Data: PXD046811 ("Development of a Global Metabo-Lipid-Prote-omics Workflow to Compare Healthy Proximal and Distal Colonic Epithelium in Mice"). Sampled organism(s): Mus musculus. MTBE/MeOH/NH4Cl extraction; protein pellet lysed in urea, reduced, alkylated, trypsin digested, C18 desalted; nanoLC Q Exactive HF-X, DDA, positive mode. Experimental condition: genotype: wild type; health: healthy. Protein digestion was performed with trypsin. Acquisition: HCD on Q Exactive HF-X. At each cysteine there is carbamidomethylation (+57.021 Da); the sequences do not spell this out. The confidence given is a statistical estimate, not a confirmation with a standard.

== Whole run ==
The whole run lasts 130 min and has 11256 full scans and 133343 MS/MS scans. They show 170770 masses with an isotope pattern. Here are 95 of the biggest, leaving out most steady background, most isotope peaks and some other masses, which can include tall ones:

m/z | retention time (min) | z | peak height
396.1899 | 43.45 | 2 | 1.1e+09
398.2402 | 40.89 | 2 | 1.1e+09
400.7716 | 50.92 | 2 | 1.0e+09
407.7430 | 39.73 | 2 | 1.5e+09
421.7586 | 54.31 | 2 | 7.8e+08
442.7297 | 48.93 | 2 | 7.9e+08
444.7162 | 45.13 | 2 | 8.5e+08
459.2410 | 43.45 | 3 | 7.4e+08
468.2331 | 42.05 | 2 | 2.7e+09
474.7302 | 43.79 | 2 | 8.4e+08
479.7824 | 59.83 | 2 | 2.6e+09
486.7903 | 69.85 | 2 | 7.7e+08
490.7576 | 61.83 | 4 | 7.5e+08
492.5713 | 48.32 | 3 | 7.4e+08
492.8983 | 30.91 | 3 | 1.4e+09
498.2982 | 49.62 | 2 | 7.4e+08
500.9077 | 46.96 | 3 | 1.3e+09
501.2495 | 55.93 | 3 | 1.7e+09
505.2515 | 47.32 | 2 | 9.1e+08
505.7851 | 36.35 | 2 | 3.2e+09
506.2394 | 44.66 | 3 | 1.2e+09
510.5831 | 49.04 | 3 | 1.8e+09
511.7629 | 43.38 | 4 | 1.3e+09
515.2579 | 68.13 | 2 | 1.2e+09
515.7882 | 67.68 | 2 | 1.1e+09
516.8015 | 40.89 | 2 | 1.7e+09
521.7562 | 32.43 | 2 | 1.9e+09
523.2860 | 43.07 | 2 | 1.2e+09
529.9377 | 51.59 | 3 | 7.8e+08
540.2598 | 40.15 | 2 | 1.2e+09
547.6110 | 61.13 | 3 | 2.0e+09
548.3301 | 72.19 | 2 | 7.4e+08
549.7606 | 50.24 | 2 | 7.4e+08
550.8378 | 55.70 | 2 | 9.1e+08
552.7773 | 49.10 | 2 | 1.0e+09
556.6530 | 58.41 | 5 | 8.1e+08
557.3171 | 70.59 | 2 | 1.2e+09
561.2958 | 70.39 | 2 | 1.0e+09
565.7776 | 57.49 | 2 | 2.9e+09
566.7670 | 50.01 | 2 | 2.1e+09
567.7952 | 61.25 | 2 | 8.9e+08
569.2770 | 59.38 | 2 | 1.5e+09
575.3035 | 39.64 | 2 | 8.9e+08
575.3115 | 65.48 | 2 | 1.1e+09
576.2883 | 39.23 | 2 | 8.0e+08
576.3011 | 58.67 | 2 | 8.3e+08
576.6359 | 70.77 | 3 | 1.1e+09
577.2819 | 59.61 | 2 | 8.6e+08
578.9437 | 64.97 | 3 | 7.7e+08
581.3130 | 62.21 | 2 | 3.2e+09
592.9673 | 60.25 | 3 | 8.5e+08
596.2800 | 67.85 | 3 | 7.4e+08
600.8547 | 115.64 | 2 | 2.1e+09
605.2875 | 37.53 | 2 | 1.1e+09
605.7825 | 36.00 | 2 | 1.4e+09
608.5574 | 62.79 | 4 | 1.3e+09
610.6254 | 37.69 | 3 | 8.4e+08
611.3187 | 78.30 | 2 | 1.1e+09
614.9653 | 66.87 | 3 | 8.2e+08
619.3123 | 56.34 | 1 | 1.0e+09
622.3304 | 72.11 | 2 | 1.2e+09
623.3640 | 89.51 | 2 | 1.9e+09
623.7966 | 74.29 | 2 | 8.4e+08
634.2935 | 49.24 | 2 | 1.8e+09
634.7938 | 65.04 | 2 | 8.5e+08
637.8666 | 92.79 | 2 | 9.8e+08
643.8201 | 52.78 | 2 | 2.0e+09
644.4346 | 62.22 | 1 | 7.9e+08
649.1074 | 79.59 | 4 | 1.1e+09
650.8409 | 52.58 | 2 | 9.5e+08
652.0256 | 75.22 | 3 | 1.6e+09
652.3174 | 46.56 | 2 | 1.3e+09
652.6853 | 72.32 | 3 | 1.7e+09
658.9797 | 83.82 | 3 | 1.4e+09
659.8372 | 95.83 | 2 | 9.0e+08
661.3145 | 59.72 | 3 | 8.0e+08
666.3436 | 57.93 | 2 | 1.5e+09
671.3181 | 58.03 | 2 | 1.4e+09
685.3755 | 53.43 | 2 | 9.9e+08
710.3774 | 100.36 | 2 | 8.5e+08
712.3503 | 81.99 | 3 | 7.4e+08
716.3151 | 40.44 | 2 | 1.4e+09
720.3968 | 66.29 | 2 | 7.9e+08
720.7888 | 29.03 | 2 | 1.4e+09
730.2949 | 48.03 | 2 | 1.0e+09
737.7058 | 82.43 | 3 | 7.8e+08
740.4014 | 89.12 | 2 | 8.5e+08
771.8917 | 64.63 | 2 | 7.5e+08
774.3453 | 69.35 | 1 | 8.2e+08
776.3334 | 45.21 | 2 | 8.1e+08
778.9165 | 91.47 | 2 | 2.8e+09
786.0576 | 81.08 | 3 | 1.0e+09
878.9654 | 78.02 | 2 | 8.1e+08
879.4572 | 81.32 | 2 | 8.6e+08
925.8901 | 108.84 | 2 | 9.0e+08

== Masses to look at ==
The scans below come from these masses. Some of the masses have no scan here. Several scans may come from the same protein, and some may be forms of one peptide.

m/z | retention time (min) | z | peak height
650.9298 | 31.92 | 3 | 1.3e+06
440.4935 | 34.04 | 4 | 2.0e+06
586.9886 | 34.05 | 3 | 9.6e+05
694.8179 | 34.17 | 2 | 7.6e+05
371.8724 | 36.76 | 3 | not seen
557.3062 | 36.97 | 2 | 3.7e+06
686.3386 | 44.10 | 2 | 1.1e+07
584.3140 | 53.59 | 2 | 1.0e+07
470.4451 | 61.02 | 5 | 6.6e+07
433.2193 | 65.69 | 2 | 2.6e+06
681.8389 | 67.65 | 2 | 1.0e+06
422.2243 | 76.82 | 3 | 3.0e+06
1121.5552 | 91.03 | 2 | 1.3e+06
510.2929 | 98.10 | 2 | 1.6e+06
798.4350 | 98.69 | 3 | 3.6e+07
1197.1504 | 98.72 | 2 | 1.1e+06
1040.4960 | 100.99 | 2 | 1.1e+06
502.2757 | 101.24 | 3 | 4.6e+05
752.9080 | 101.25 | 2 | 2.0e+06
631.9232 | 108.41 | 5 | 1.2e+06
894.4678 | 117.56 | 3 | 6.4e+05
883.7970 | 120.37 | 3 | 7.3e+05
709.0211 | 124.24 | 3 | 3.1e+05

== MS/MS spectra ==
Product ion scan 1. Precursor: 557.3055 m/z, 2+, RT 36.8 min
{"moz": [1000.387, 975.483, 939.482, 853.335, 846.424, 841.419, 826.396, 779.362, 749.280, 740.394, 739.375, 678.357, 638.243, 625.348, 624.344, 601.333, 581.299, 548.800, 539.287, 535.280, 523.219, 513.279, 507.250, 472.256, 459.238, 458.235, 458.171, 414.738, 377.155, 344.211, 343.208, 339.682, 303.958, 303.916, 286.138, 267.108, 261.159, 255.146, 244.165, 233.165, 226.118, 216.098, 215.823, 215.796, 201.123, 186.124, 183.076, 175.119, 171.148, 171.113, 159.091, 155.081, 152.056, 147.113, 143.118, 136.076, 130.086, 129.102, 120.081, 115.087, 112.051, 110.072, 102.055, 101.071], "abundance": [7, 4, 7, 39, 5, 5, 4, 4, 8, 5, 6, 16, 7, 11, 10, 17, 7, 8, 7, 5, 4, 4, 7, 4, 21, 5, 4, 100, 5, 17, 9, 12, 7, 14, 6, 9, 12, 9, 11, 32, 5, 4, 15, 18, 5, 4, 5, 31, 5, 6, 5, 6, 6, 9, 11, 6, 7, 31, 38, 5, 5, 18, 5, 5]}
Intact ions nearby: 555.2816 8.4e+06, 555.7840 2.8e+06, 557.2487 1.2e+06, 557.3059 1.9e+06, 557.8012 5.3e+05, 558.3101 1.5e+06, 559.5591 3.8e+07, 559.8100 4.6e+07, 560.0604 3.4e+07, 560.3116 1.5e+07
Possible identities:
* GLDARPEVTR, 99%
Fragment annotation: immonium E (102.055), a2 (143.118), b2 (171.113), y1 (175.119), b3 (286.138), y7^2 (414.738), y8^2 (472.256), b5 (513.279), y5 (601.333), b7 (739.375), b9 (939.482)

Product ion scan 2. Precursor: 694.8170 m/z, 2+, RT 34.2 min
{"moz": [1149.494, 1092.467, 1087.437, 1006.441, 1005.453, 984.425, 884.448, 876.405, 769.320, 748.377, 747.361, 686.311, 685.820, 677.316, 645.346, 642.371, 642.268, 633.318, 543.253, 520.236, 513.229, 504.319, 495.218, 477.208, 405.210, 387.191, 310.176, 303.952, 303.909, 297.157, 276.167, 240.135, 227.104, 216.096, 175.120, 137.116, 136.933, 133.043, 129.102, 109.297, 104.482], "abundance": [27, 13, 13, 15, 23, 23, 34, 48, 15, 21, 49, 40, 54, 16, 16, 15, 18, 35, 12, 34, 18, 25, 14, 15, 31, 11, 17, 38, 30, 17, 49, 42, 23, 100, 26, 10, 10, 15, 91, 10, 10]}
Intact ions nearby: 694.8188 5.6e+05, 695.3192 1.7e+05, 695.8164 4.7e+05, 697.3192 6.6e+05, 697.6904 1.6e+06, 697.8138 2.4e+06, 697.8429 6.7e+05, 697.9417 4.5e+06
Possible identities:
* (-17.03)-QKGSEENLDETR, 99%
Fragment annotation: y1 (175.120), b2 (240.135), y2 (276.167), b3 (297.157), y3 (405.210), b5-18 (495.218), b5 (513.229), y4 (520.236), y5 (633.318), b6 (642.268), p-18^2 (685.820), p-17^2 (686.311), y6 (747.361), y7 (876.405), b9 (984.425), y8 (1005.453), y9 (1092.467), y10 (1149.494)

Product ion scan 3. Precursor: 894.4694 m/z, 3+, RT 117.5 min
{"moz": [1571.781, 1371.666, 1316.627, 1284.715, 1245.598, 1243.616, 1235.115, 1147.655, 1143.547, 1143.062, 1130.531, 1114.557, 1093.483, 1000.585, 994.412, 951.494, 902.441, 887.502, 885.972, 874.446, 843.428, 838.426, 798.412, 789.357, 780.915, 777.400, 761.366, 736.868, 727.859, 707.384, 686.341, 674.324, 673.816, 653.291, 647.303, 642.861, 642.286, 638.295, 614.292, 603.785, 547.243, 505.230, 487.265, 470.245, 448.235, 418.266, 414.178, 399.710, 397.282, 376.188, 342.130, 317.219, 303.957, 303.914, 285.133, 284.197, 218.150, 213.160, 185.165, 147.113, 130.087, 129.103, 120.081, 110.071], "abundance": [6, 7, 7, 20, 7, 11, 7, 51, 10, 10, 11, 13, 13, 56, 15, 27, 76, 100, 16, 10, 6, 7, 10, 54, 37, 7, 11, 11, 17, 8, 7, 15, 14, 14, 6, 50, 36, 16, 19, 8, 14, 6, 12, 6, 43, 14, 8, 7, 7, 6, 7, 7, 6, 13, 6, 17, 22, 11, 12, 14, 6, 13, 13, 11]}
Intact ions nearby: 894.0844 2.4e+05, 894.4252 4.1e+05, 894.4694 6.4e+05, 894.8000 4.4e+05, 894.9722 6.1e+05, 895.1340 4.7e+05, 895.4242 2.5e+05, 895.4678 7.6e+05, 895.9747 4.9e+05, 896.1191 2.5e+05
Possible identities:
* LVALLDTLDRW(+31.99)IDETPPVDQPSR, 35%
Fragment annotation: a2 (185.165), b2 (213.160), b3 (284.197), b4 (397.282), y7^2 (399.710), y8^2 (448.235), y4 (487.265), y7 (798.412), y19^2 (1143.062), y21^2 (1235.115)

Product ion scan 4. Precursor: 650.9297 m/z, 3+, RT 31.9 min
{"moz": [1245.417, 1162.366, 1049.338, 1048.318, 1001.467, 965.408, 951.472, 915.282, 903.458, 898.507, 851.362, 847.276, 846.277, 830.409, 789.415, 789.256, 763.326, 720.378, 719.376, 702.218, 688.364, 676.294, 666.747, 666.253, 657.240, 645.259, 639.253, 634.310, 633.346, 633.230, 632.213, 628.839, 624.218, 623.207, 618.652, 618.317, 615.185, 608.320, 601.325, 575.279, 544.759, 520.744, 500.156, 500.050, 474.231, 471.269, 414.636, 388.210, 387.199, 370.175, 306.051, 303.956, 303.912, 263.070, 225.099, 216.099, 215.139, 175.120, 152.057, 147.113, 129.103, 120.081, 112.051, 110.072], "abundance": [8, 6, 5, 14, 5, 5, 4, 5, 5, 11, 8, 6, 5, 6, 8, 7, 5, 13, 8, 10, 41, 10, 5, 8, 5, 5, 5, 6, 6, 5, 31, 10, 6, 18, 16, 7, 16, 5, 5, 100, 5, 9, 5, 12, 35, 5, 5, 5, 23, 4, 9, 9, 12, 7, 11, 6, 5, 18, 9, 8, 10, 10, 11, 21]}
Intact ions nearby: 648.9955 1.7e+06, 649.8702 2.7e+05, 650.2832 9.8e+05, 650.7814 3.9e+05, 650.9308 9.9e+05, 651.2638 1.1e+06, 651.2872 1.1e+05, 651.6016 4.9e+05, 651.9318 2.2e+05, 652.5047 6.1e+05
Possible identities:
* HSDCDSSGSDNTLTSPDR, 99%
Fragment annotation: immonium H (110.072), y1 (175.120), internal-TL (215.139), internal-NT (216.099), b2 (225.099), y3-17 (370.175), y3 (387.199), b8-18^2 (414.636), y4 (474.231), b4 (500.156), y5 (575.279), b5 (615.185), b12-18^2 (623.207), b12^2 (632.213), p-17^3 (645.259), y6 (688.364), b6 (702.218), b7 (789.256), y7 (789.415), b8 (846.277), y8 (903.458), b9-18 (915.282), y9-17 (1001.467), b10 (1048.318), b11 (1162.366), b12-18 (1245.417)

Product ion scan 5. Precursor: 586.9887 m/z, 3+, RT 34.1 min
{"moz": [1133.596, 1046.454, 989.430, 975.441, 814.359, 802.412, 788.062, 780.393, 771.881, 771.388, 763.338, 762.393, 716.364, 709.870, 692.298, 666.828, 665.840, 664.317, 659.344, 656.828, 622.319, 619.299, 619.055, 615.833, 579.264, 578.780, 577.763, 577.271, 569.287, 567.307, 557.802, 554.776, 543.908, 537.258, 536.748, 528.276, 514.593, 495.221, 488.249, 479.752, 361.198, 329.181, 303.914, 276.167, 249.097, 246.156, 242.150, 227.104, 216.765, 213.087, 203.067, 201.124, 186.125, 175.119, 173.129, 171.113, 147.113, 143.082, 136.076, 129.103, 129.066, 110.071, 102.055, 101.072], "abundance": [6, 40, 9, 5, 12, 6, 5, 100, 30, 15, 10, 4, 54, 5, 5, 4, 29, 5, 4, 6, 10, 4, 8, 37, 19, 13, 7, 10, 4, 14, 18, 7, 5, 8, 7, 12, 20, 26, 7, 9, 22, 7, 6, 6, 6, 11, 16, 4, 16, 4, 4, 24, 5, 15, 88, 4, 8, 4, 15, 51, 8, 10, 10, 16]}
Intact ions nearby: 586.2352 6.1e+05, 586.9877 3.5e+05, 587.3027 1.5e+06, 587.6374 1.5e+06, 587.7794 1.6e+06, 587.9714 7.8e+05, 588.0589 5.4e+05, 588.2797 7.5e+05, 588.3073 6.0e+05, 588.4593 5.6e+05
Possible identities:
* AAVVTSPPPTTAPHKER, 90%
Fragment annotation: immonium E (102.055), immonium H (110.071), b2 (143.082), y1 (175.119), b3 (242.150), y10^2 (567.307), y11^2 (615.833), y12^2 (659.344), y13^2 (709.870), y10 (1133.596)
Looks chimeric with: KGPEADSEWR (2+), giving b2 (186.125), y2 (361.198), y4 (577.271), y5 (692.298), y6 (763.338), b8 (814.359), y8 (989.430), y9 (1046.454)

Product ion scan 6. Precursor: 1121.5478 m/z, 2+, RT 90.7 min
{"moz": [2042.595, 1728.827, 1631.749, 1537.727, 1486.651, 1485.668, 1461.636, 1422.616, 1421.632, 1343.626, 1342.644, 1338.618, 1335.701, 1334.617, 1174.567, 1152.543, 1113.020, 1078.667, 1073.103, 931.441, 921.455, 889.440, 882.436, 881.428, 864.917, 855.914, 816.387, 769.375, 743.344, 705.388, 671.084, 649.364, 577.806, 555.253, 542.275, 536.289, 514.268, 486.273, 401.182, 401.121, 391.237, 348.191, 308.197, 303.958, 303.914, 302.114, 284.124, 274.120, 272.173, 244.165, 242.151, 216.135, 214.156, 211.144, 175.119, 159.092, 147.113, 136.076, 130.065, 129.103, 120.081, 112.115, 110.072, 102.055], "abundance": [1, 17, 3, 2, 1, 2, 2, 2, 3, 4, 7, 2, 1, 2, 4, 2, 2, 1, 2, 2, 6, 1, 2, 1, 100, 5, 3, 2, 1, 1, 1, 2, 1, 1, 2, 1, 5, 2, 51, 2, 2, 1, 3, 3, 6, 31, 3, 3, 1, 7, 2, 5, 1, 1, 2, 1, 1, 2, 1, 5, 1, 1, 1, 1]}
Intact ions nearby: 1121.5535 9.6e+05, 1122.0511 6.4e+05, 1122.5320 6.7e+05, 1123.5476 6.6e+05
Possible identities:
* DWVIPPISCPENEKGEFPK, 99%
Fragment annotation: immonium E (102.055), immonium F (120.081), y1-18 (129.103), y1 (147.113), immonium W (159.092), internal-IP (211.144), y2 (244.165), a2 (274.120), b2 (302.114), internal-IPP (308.197), y3 (391.237), b3 (401.182), a4 (486.273), b4 (514.268), y6 (705.388), y14^2 (816.387), y15-18^2 (855.914), y15^2 (864.917), y16^2 (921.455), y8-17 (931.441), p-17^2 (1113.020), y10 (1174.567), y11 (1334.617), y12 (1421.632), b13 (1537.727), y14 (1631.749), y15 (1728.827)

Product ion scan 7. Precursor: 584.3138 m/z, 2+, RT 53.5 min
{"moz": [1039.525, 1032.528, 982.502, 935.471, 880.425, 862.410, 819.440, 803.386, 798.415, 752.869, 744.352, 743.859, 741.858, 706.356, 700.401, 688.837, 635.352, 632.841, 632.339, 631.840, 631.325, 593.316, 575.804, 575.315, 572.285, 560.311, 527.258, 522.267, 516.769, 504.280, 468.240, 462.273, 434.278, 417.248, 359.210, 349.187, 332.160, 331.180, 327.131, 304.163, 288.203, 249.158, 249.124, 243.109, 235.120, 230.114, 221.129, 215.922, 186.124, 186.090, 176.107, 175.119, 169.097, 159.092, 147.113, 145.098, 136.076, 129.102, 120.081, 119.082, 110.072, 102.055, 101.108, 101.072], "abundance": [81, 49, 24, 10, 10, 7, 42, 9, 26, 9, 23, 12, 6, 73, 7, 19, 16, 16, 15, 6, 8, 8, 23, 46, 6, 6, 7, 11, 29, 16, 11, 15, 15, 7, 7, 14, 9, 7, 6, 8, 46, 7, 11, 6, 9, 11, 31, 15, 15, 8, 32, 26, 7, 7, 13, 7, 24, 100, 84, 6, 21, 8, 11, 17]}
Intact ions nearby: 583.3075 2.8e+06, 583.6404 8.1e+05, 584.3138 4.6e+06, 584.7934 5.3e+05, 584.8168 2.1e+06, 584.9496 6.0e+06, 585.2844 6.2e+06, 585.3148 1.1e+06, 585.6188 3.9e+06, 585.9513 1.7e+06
Possible identities:
* KGYIMASELR, 99%
Fragment annotation: a1 (101.108), immonium E (102.055), immonium Y (136.076), b2-17 (169.097), y1 (175.119), b2 (186.124), y2 (288.203), b3-18 (331.180), b3-17 (332.160), b3 (349.187), y3 (417.248), a4 (434.278), b4 (462.273), y4 (504.280), y5 (575.315), p-17^2 (575.804), b5 (593.316), y6 (706.356), y7 (819.440), b8-18 (862.410), b8 (880.425), y8 (982.502), y9 (1039.525)
Looks chimeric with: FTQDTQPHYIYSPR (3+), giving b2 (249.124), y4 (522.267), y5 (635.352), y6 (798.415), y7 (935.471), y8 (1032.528)

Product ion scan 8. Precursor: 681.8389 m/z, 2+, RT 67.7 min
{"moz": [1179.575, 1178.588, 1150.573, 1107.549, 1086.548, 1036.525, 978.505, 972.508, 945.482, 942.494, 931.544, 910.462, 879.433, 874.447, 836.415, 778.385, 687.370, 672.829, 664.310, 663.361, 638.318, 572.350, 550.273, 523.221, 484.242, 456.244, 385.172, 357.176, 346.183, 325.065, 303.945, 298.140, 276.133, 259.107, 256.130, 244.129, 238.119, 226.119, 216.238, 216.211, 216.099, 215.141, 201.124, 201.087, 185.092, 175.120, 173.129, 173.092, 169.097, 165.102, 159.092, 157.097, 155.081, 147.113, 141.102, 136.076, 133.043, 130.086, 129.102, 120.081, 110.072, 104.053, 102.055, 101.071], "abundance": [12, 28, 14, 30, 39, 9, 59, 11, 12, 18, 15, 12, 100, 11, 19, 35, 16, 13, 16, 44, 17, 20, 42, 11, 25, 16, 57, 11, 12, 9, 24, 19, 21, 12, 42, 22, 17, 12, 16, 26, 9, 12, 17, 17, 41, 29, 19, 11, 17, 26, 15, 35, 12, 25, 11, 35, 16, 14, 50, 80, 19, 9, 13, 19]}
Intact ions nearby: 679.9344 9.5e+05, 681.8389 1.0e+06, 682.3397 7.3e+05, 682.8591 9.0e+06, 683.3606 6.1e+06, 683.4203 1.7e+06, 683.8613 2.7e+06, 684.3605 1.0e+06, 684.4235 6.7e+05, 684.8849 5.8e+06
Possible identities:
* SPAEVTDIGFGNR, 99%
Fragment annotation: immonium E (102.055), immonium F (120.081), internal-PA-28 (141.102), a2 (157.097), internal-PA (169.097), internal-AE-28 (173.092), internal-VT-28 (173.129), y1 (175.120), b2 (185.092), internal-AE (201.087), internal-VT (201.124), b3-18 (238.119), b3 (256.130), internal-PAE (298.140), y3 (346.183), a4 (357.176), b4 (385.172), a5 (456.244), b5 (484.242), y5 (550.273), y12^2 (638.318), y6 (663.361), p-18^2 (672.829), y7 (778.385), y8 (879.433), y9 (978.505), y10 (1107.549), y11 (1178.588)

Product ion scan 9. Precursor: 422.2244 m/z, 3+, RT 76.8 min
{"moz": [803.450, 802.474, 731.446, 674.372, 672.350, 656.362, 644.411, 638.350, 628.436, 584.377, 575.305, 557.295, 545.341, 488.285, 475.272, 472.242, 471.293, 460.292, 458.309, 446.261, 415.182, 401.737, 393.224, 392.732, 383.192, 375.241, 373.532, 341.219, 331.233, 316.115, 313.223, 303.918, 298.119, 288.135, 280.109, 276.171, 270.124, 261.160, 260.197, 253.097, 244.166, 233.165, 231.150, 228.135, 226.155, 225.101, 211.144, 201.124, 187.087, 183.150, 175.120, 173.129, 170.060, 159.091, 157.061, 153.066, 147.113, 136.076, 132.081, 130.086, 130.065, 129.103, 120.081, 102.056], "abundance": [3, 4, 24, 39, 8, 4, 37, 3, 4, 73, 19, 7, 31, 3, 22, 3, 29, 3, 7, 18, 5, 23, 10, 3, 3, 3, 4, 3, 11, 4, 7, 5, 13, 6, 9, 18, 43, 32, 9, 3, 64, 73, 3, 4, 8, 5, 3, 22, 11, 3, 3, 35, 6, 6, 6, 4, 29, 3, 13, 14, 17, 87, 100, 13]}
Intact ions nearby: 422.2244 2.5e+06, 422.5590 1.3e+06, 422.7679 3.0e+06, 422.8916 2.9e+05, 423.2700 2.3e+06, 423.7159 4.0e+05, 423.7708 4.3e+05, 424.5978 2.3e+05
Possible identities:
* EWFKVEDAIK, 99%
Fragment annotation: a1 (102.056), immonium F (120.081), y1-18 (129.103), y1-17 (130.086), y1 (147.113), immonium W (159.091), y2 (260.197), a2 (288.135), b2-18 (298.119), y3-18 (313.223), internal-EDA (316.115), y3 (331.233), internal-FKV (375.241), y7-18^2 (392.732), y7-17^2 (393.224), y7^2 (401.737), internal-VEDA (415.182), y4 (446.261), internal-KVED (472.242), y8^2 (475.272), y5-18 (557.295), y5 (575.305), y6-18 (656.362), b5-18 (672.350), y6 (674.372), y7 (802.474)

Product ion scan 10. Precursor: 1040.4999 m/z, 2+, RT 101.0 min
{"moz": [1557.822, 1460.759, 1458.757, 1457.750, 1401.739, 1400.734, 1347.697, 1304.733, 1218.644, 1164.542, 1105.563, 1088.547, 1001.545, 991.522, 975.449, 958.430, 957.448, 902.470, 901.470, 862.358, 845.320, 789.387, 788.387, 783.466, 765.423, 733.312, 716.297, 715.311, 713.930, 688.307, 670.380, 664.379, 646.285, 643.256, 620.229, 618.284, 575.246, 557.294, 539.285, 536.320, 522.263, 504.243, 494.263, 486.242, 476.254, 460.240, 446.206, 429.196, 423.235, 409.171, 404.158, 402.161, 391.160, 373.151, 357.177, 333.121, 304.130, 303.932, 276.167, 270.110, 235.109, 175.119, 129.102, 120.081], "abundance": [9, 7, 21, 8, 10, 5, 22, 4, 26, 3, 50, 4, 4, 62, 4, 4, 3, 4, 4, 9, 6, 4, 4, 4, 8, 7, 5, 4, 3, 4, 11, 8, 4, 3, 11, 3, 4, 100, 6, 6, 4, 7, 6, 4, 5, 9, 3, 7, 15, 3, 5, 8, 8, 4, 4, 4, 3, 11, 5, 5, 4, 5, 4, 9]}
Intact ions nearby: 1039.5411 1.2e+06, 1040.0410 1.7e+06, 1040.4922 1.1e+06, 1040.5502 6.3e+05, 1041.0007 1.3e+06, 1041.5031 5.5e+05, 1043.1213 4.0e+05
Possible identities:
* DTANW(+31.99)LEINPETGAIFTR, 90%
Fragment annotation: immonium F (120.081), y1 (175.119), b3-18 (270.110), y2 (276.167), internal-NW(+31.99) (333.121), internal-EIN (357.177), b4 (402.161), internal-ANW(+31.99) (404.158), y3 (423.235), internal-NW(+31.99)L (446.206), y4 (536.320), internal-NW(+31.99)LE (575.246), b5 (620.229), y6 (664.379), b6-18 (715.311), b6-17 (716.297), b6 (733.312), y7 (765.423), b7-17 (845.320), b7 (862.358), b8-18 (957.448), b8-17 (958.430), b8 (975.449), y9 (991.522), y10-17 (1088.547), y10 (1105.563), y11 (1218.644), y12 (1347.697), y13 (1460.759)

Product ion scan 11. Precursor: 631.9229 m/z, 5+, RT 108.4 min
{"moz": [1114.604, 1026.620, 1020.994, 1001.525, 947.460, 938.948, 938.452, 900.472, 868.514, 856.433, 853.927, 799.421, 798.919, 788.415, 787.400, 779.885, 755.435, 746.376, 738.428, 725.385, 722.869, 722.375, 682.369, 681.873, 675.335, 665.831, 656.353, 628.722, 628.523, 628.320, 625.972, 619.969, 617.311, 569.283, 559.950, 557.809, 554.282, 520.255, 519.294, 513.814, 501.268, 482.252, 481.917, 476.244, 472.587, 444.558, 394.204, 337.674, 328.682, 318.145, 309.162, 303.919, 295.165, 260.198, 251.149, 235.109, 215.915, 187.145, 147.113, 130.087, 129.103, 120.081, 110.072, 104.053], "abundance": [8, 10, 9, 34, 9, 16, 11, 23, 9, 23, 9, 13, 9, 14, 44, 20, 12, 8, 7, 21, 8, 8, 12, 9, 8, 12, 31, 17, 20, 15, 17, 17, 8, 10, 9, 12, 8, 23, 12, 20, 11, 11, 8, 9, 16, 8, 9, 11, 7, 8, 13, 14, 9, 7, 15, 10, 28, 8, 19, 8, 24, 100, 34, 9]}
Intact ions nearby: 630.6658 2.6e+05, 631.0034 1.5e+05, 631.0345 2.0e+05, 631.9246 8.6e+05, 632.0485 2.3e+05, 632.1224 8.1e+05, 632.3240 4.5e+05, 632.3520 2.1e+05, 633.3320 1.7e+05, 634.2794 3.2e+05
Possible identities:
* HLQTHGIDKNGELDFSTFLTIMHMQIK via the M+1 peak, 99%
Fragment annotation: immonium M (104.053), immonium H (110.072), immonium F (120.081), y1-18 (129.103), y1-17 (130.087), y1 (147.113), internal-FS (235.109), b2 (251.149), y2 (260.198), b5^2 (309.162), y5^2 (328.682), b6^2 (337.674), y6^2 (394.204), b13^3 (481.917), b13^3 iso1 (482.252), y8^2 (501.268), y4 (519.294), b14^3 (520.255), y9^2 (557.809), b15^3 (569.283), b5 (617.311), p-17^5 (628.320), p-17^5 iso1 (628.523), p-17^5 iso2 (628.722), y5 (656.353), b12^2 (665.831), y11^2 (681.873), y11^2 iso1 (682.369), b13^2 (722.375), y12^2 (725.385), b14^2 (779.885), y6 (787.400), y13^2 (798.919), y13^2 iso1 (799.421), y14^2 (856.433), y7 (900.472), b17-18^2 (938.452), b17-17^2 (938.948), b17^2 (947.460), y8 (1001.525), b18^2 (1020.994), y9 (1114.604)

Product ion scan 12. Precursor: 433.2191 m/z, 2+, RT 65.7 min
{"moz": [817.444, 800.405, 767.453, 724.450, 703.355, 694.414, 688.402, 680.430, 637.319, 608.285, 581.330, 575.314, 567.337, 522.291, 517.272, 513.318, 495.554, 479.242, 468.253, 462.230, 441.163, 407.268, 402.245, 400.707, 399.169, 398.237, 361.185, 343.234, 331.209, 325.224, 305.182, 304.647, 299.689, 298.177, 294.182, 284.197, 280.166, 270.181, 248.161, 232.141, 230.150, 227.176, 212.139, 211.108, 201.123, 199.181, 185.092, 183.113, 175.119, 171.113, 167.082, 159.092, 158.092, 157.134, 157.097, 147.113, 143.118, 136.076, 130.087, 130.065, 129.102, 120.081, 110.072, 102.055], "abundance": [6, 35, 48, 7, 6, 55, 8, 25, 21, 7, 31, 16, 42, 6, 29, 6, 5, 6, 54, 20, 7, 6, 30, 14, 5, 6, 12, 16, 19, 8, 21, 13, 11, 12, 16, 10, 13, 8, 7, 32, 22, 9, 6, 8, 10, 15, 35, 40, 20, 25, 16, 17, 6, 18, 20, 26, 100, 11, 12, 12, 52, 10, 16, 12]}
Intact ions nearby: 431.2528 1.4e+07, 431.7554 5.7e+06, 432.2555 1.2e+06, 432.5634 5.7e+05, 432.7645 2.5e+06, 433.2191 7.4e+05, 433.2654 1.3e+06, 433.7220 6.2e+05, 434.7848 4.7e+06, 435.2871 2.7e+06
Possible identities:
* EVDDLFK, 90%
Fragment annotation: a1 (102.055), immonium F (120.081), y1-18 (129.102), y1-17 (130.087), y1 (147.113), a2 (201.123), b2-18 (211.108), y2 (294.182), y3 (407.268), b4-18 (441.163), y4 (522.291), y5 (637.319)

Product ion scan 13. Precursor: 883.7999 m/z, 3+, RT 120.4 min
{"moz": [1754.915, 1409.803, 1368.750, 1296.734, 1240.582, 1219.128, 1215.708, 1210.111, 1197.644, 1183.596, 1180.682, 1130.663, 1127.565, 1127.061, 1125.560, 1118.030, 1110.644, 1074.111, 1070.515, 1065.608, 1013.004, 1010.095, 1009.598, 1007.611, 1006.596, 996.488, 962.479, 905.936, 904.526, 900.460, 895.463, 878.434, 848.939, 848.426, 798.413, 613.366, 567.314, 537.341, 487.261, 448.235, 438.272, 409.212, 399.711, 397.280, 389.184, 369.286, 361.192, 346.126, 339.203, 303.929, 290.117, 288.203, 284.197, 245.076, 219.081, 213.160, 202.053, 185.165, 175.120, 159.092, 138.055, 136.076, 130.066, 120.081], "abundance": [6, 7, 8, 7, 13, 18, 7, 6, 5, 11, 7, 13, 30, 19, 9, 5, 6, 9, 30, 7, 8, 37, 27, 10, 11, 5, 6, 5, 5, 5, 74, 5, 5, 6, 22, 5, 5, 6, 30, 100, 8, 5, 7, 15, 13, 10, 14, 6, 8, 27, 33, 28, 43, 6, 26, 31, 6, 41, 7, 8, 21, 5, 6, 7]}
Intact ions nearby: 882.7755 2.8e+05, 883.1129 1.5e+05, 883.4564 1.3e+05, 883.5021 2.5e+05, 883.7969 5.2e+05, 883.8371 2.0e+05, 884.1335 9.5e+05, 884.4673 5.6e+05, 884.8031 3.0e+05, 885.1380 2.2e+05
Possible identities:
* LVALLDTLDRWIDETPPVDQPSR, 99%
Fragment annotation: immonium W (159.092), y1 (175.120), a2 (185.165), b2 (213.160), internal-DE (245.076), b3 (284.197), internal-DET (346.126), a4 (369.286), b4 (397.280), y7^2 (399.711), y8^2 (448.235), y4 (487.261), y7 (798.413), y14^2 (848.426), y8-17 (878.434), y8 (895.463), y15^2 (905.936), y16^2 (962.479), y17^2 (1013.004), y18^2 (1070.515), b10 (1110.644), y10 (1125.560), y19^2 (1127.061), y19^2 iso1 (1127.565), y20^2 (1183.596), y21-18^2 (1210.111), y21^2 (1219.128), y11 (1240.582), b11 (1296.734), b12 (1409.803), b15 (1754.915)

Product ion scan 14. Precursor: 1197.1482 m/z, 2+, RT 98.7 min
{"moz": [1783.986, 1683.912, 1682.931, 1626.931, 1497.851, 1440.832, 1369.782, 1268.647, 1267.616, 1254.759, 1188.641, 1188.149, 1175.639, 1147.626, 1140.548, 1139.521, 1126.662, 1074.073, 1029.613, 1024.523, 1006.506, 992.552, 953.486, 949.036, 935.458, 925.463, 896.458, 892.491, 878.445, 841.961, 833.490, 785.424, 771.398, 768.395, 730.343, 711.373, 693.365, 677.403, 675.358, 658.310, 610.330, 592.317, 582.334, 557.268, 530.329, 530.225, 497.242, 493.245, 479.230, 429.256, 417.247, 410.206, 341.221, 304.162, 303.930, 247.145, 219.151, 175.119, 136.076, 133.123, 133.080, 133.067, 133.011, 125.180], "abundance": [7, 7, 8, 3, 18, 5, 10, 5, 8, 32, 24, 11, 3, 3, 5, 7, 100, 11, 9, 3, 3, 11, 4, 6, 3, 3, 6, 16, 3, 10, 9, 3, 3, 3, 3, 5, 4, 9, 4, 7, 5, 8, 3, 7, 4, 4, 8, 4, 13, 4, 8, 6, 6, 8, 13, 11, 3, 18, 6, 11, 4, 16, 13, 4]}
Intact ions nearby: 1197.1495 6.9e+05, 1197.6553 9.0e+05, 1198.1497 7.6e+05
Possible identities:
* VFYSITGQGADKPPVGVFIIER, 99%
Fragment annotation: immonium Y (136.076), y1 (175.119), a2 (219.151), b2 (247.145), y2 (304.162), b3 (410.206), y3 (417.247), b4-18 (479.230), b4 (497.242), y4 (530.329), a5 (582.334), b5-18 (592.317), b5 (610.330), y5 (677.403), b6-18 (693.365), b6 (711.373), b7 (768.395), y7 (833.490), y16^2 (841.961), b8-18 (878.445), y17^2 (892.491), b8 (896.458), b9-18 (935.458), y18^2 (949.036), b9 (953.486), y19^2 (992.552), b10-18 (1006.506), b10 (1024.523), y9 (1029.613), y20^2 (1074.073), y10 (1126.662), b11 (1139.521), y21^2 (1147.626), p-18^2 (1188.149), p-17^2 (1188.641), y11 (1254.759), b12 (1267.616), y12 (1369.782), y13 (1440.832), y14 (1497.851), y16 (1682.931), y17 (1783.986)

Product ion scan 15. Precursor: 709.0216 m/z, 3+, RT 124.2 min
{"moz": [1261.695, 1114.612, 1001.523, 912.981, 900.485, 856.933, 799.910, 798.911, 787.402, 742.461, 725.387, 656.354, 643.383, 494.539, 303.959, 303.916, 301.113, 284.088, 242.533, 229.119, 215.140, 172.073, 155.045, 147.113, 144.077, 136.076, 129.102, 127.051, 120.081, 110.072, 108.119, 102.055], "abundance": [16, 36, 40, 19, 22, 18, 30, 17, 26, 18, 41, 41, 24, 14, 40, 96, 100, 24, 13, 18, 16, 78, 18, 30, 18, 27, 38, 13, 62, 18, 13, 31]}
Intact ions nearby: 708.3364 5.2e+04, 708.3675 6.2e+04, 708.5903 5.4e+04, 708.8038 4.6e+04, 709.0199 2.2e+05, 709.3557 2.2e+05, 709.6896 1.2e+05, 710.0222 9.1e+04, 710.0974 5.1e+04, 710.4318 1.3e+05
Possible identities:
* NGELDFSTFLTIMHMQIK, 99%
Fragment annotation: immonium E (102.055), immonium H (110.072), immonium F (120.081), y1-18 (129.102), a2 (144.077), y1 (147.113), b2-17 (155.045), b2 (172.073), internal-LT (215.140), internal-LD (229.119), b3-17 (284.088), b3 (301.113), y5 (656.354), y12^2 (725.387), y6 (787.402), y13^2 (798.911), y7 (900.485), y15^2 (912.981), y8 (1001.523), y9 (1114.612), y10 (1261.695)

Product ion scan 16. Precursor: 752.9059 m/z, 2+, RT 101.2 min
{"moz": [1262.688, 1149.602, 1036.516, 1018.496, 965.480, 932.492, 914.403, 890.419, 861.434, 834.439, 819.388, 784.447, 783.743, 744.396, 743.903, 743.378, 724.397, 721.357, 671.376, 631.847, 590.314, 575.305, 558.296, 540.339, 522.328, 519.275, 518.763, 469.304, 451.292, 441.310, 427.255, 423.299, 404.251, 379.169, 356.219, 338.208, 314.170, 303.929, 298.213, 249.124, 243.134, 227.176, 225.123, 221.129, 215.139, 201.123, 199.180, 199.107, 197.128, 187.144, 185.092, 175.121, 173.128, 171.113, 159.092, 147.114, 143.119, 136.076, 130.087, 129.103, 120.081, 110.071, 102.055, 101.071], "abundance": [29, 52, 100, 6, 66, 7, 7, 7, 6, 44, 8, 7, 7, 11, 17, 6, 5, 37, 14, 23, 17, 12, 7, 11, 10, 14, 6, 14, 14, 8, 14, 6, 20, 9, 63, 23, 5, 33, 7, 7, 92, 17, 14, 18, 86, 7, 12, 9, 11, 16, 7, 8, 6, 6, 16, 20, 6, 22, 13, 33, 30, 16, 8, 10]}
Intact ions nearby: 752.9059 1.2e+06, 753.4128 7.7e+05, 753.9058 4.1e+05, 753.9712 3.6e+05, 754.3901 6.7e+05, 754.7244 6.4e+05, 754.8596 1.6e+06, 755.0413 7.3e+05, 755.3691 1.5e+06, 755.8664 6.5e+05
Possible identities:
* EILLAMLMADKEK, 90%
Fragment annotation: a1 (102.055), y1-18 (129.103), y1-17 (130.087), y1 (147.114), internal-IL-28 (199.180), a2 (215.139), b2-18 (225.123), internal-IL (227.176), b2 (243.134), internal-LLA (298.213), b3-18 (338.208), b3 (356.219), y3 (404.251), a4 (441.310), b4-18 (451.292), b4 (469.304), y9^2 (518.763), y4 (519.275), b5-18 (522.328), b5 (540.339), y10^2 (575.305), y5 (590.314), y11^2 (631.847), b6 (671.376), y6 (721.357), p-18^2 (743.903), p-17^2 (744.396), y7 (834.439), y8 (965.480), y9 (1036.516), y10 (1149.602), y11 (1262.688)

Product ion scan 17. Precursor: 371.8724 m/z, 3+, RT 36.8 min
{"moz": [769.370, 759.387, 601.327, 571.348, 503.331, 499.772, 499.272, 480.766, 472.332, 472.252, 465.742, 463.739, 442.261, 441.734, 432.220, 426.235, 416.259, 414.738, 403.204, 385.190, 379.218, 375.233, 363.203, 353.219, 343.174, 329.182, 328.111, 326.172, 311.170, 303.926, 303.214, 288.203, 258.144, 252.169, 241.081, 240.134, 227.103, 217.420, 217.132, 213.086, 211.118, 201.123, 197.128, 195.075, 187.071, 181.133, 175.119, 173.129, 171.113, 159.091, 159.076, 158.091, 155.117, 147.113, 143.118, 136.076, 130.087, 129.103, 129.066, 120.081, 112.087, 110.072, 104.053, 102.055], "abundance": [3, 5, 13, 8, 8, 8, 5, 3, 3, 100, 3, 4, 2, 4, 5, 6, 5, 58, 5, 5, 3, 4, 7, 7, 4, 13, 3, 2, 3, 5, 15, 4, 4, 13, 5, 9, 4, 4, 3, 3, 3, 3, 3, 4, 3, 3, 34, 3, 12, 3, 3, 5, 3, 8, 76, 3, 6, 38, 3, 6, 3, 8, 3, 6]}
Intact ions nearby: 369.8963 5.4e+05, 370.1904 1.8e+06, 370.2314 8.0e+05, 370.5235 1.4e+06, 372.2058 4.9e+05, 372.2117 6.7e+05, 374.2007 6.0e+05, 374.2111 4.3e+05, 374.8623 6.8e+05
The same neutral mass as scan 1, in a different charge state and at about the same time. The peaks in common include scan 1's b2, y1, y5, y7^2 and y8^2.
Possible identities:
* GLDARPEVTR, 99%
Fragment annotation: immonium E (102.055), immonium R-17 (112.087), a2 (143.118), y1-17 (158.091), internal-DA-28 (159.076), b2 (171.113), internal-VT-28 (173.129), y1 (175.119), internal-DA (187.071), internal-VT (201.123), internal-PE (227.103), a3 (258.144), internal-PEV (326.172), internal-DAR (343.174), y3 (375.233), y6^2 (379.218), y7^2 (414.738), y8-17^2 (463.739), y8^2 (472.252), y5 (601.327)

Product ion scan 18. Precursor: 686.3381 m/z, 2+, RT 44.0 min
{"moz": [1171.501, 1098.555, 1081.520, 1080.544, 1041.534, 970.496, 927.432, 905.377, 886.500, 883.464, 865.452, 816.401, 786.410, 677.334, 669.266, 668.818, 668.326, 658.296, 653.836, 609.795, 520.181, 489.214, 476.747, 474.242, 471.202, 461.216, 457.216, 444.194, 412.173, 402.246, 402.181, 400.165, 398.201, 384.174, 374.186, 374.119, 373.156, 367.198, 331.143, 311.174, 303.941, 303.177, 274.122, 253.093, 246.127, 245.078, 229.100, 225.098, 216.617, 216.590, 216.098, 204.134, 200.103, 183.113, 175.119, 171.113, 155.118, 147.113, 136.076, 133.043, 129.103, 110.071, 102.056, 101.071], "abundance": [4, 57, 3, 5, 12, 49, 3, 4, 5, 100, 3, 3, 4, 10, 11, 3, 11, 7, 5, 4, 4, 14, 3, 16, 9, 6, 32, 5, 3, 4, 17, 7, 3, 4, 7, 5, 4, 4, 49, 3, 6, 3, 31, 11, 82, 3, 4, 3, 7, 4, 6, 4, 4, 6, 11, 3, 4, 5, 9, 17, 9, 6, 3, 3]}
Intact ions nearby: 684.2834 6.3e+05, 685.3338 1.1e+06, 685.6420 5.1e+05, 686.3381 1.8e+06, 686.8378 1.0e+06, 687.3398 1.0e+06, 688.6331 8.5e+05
Possible identities:
* CLGASPTPGEVQR, 99%
Fragment annotation: immonium Q (101.071), immonium E (102.056), a1 (133.043), internal-LG (171.113), y1 (175.119), internal-GAS (216.098), a2 (246.127), b2 (274.122), y2 (303.177), b3 (331.143), a4 (374.186), b4-18 (384.174), b4 (402.181), y3 (402.246), a5 (461.216), b5-18 (471.202), y9-18^2 (476.747), b5 (489.214), p-18^2 (677.334), y7 (786.410), y8-18 (865.452), y8 (883.464), y9 (970.496), y10 (1041.534), y11-18 (1080.544), y11-17 (1081.520), y11 (1098.555)

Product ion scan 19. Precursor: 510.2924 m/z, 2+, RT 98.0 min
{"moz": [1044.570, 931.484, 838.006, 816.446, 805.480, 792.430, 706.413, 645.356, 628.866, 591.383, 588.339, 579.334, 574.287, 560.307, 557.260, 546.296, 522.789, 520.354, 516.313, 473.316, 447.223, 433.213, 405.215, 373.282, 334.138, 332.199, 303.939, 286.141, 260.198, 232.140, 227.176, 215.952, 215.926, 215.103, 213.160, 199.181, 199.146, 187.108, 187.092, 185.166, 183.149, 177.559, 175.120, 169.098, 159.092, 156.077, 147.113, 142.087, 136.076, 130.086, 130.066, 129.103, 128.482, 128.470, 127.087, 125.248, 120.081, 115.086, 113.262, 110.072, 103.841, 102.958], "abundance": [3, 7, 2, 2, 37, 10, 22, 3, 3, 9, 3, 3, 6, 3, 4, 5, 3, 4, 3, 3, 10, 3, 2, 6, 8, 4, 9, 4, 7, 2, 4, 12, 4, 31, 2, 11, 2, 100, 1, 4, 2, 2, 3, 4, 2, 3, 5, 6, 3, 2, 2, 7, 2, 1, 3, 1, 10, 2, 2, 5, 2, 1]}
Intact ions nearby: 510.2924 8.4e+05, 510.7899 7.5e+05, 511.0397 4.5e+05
Possible identities:
* DVVDAFLLK, 99%
Fragment annotation: immonium F (120.081), y1-18 (129.103), y1-17 (130.086), y1 (147.113), a2 (187.108), internal-VV (199.146), internal-LL-28 (199.181), b2 (215.103), internal-LL (227.176), y2 (260.198), internal-VDA (286.141), internal-AFL (332.199), internal-DAF (334.138), y3 (373.282), internal-DAFL (447.223), y4 (520.354), y5 (591.383), y6 (706.413), y7 (805.480)

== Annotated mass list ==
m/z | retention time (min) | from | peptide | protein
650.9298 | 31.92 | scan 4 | HSDCDSSGSDNTLTSPDR | Vrk3
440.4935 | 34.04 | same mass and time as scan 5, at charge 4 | AAVVTSPPPTTAPHKER | Add1
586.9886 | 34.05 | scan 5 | AAVVTSPPPTTAPHKER | Add1
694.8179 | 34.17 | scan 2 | (-17.03)-QKGSEENLDETR | Add1
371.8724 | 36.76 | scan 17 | GLDARPEVTR | Cdh1
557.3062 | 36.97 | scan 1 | GLDARPEVTR | Cdh1
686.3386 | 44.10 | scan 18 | CLGASPTPGEVQR | Calml4
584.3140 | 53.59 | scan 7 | KGYIMASELR | Calml4
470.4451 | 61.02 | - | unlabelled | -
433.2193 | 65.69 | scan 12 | EVDDLFK | Calml4
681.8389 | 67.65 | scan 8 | SPAEVTDIGFGNR | Ptpn12
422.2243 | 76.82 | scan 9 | EWFKVEDAIK | Nudt4
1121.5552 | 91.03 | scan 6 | DWVIPPISCPENEKGEFPK | Cdh1
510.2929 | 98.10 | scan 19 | DVVDAFLLK | Cyp2s1
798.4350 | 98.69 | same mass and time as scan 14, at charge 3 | VFYSITGQGADKPPVGVFIIER | Cdh1
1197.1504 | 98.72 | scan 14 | VFYSITGQGADKPPVGVFIIER | Cdh1
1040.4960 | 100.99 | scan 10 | DTANW(+31.99)LEINPETGAIFTR | Cdh1
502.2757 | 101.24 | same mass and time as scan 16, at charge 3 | EILLAMLMADKEK | Calml4
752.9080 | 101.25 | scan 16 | EILLAMLMADKEK | Calml4
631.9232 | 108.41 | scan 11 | HLQTHGIDKNGELDFSTFLTIMHMQIK via the M+1 peak | Calml4
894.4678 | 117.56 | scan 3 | LVALLDTLDRW(+31.99)IDETPPVDQPSR (only a guess) | Ptpa, if the peptide is right
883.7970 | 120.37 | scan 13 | LVALLDTLDRWIDETPPVDQPSR | Ptpa
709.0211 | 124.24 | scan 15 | NGELDFSTFLTIMHMQIK | Calml4

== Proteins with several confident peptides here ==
- Scans 1, 6, 10, 14 and 17: 4 peptides of Cadherin-1 (Cdh1, P09803). These scans cover residues 157-175, 190-211, 530-547 and 777-786 of its 884 residues.
- Scans 2 and 5: 2 peptides of Alpha-adducin (Add1, Q9QYC0). These scans cover residues 7-23 and 583-594 of its 735 residues.
- Scans 7, 11, 12, 15, 16 and 18: 6 peptides of Calmodulin-like protein 4 (Calml4, Q91WQ9). These scans cover residues 39-78, 85-107 and 121-127 of its 153 residues.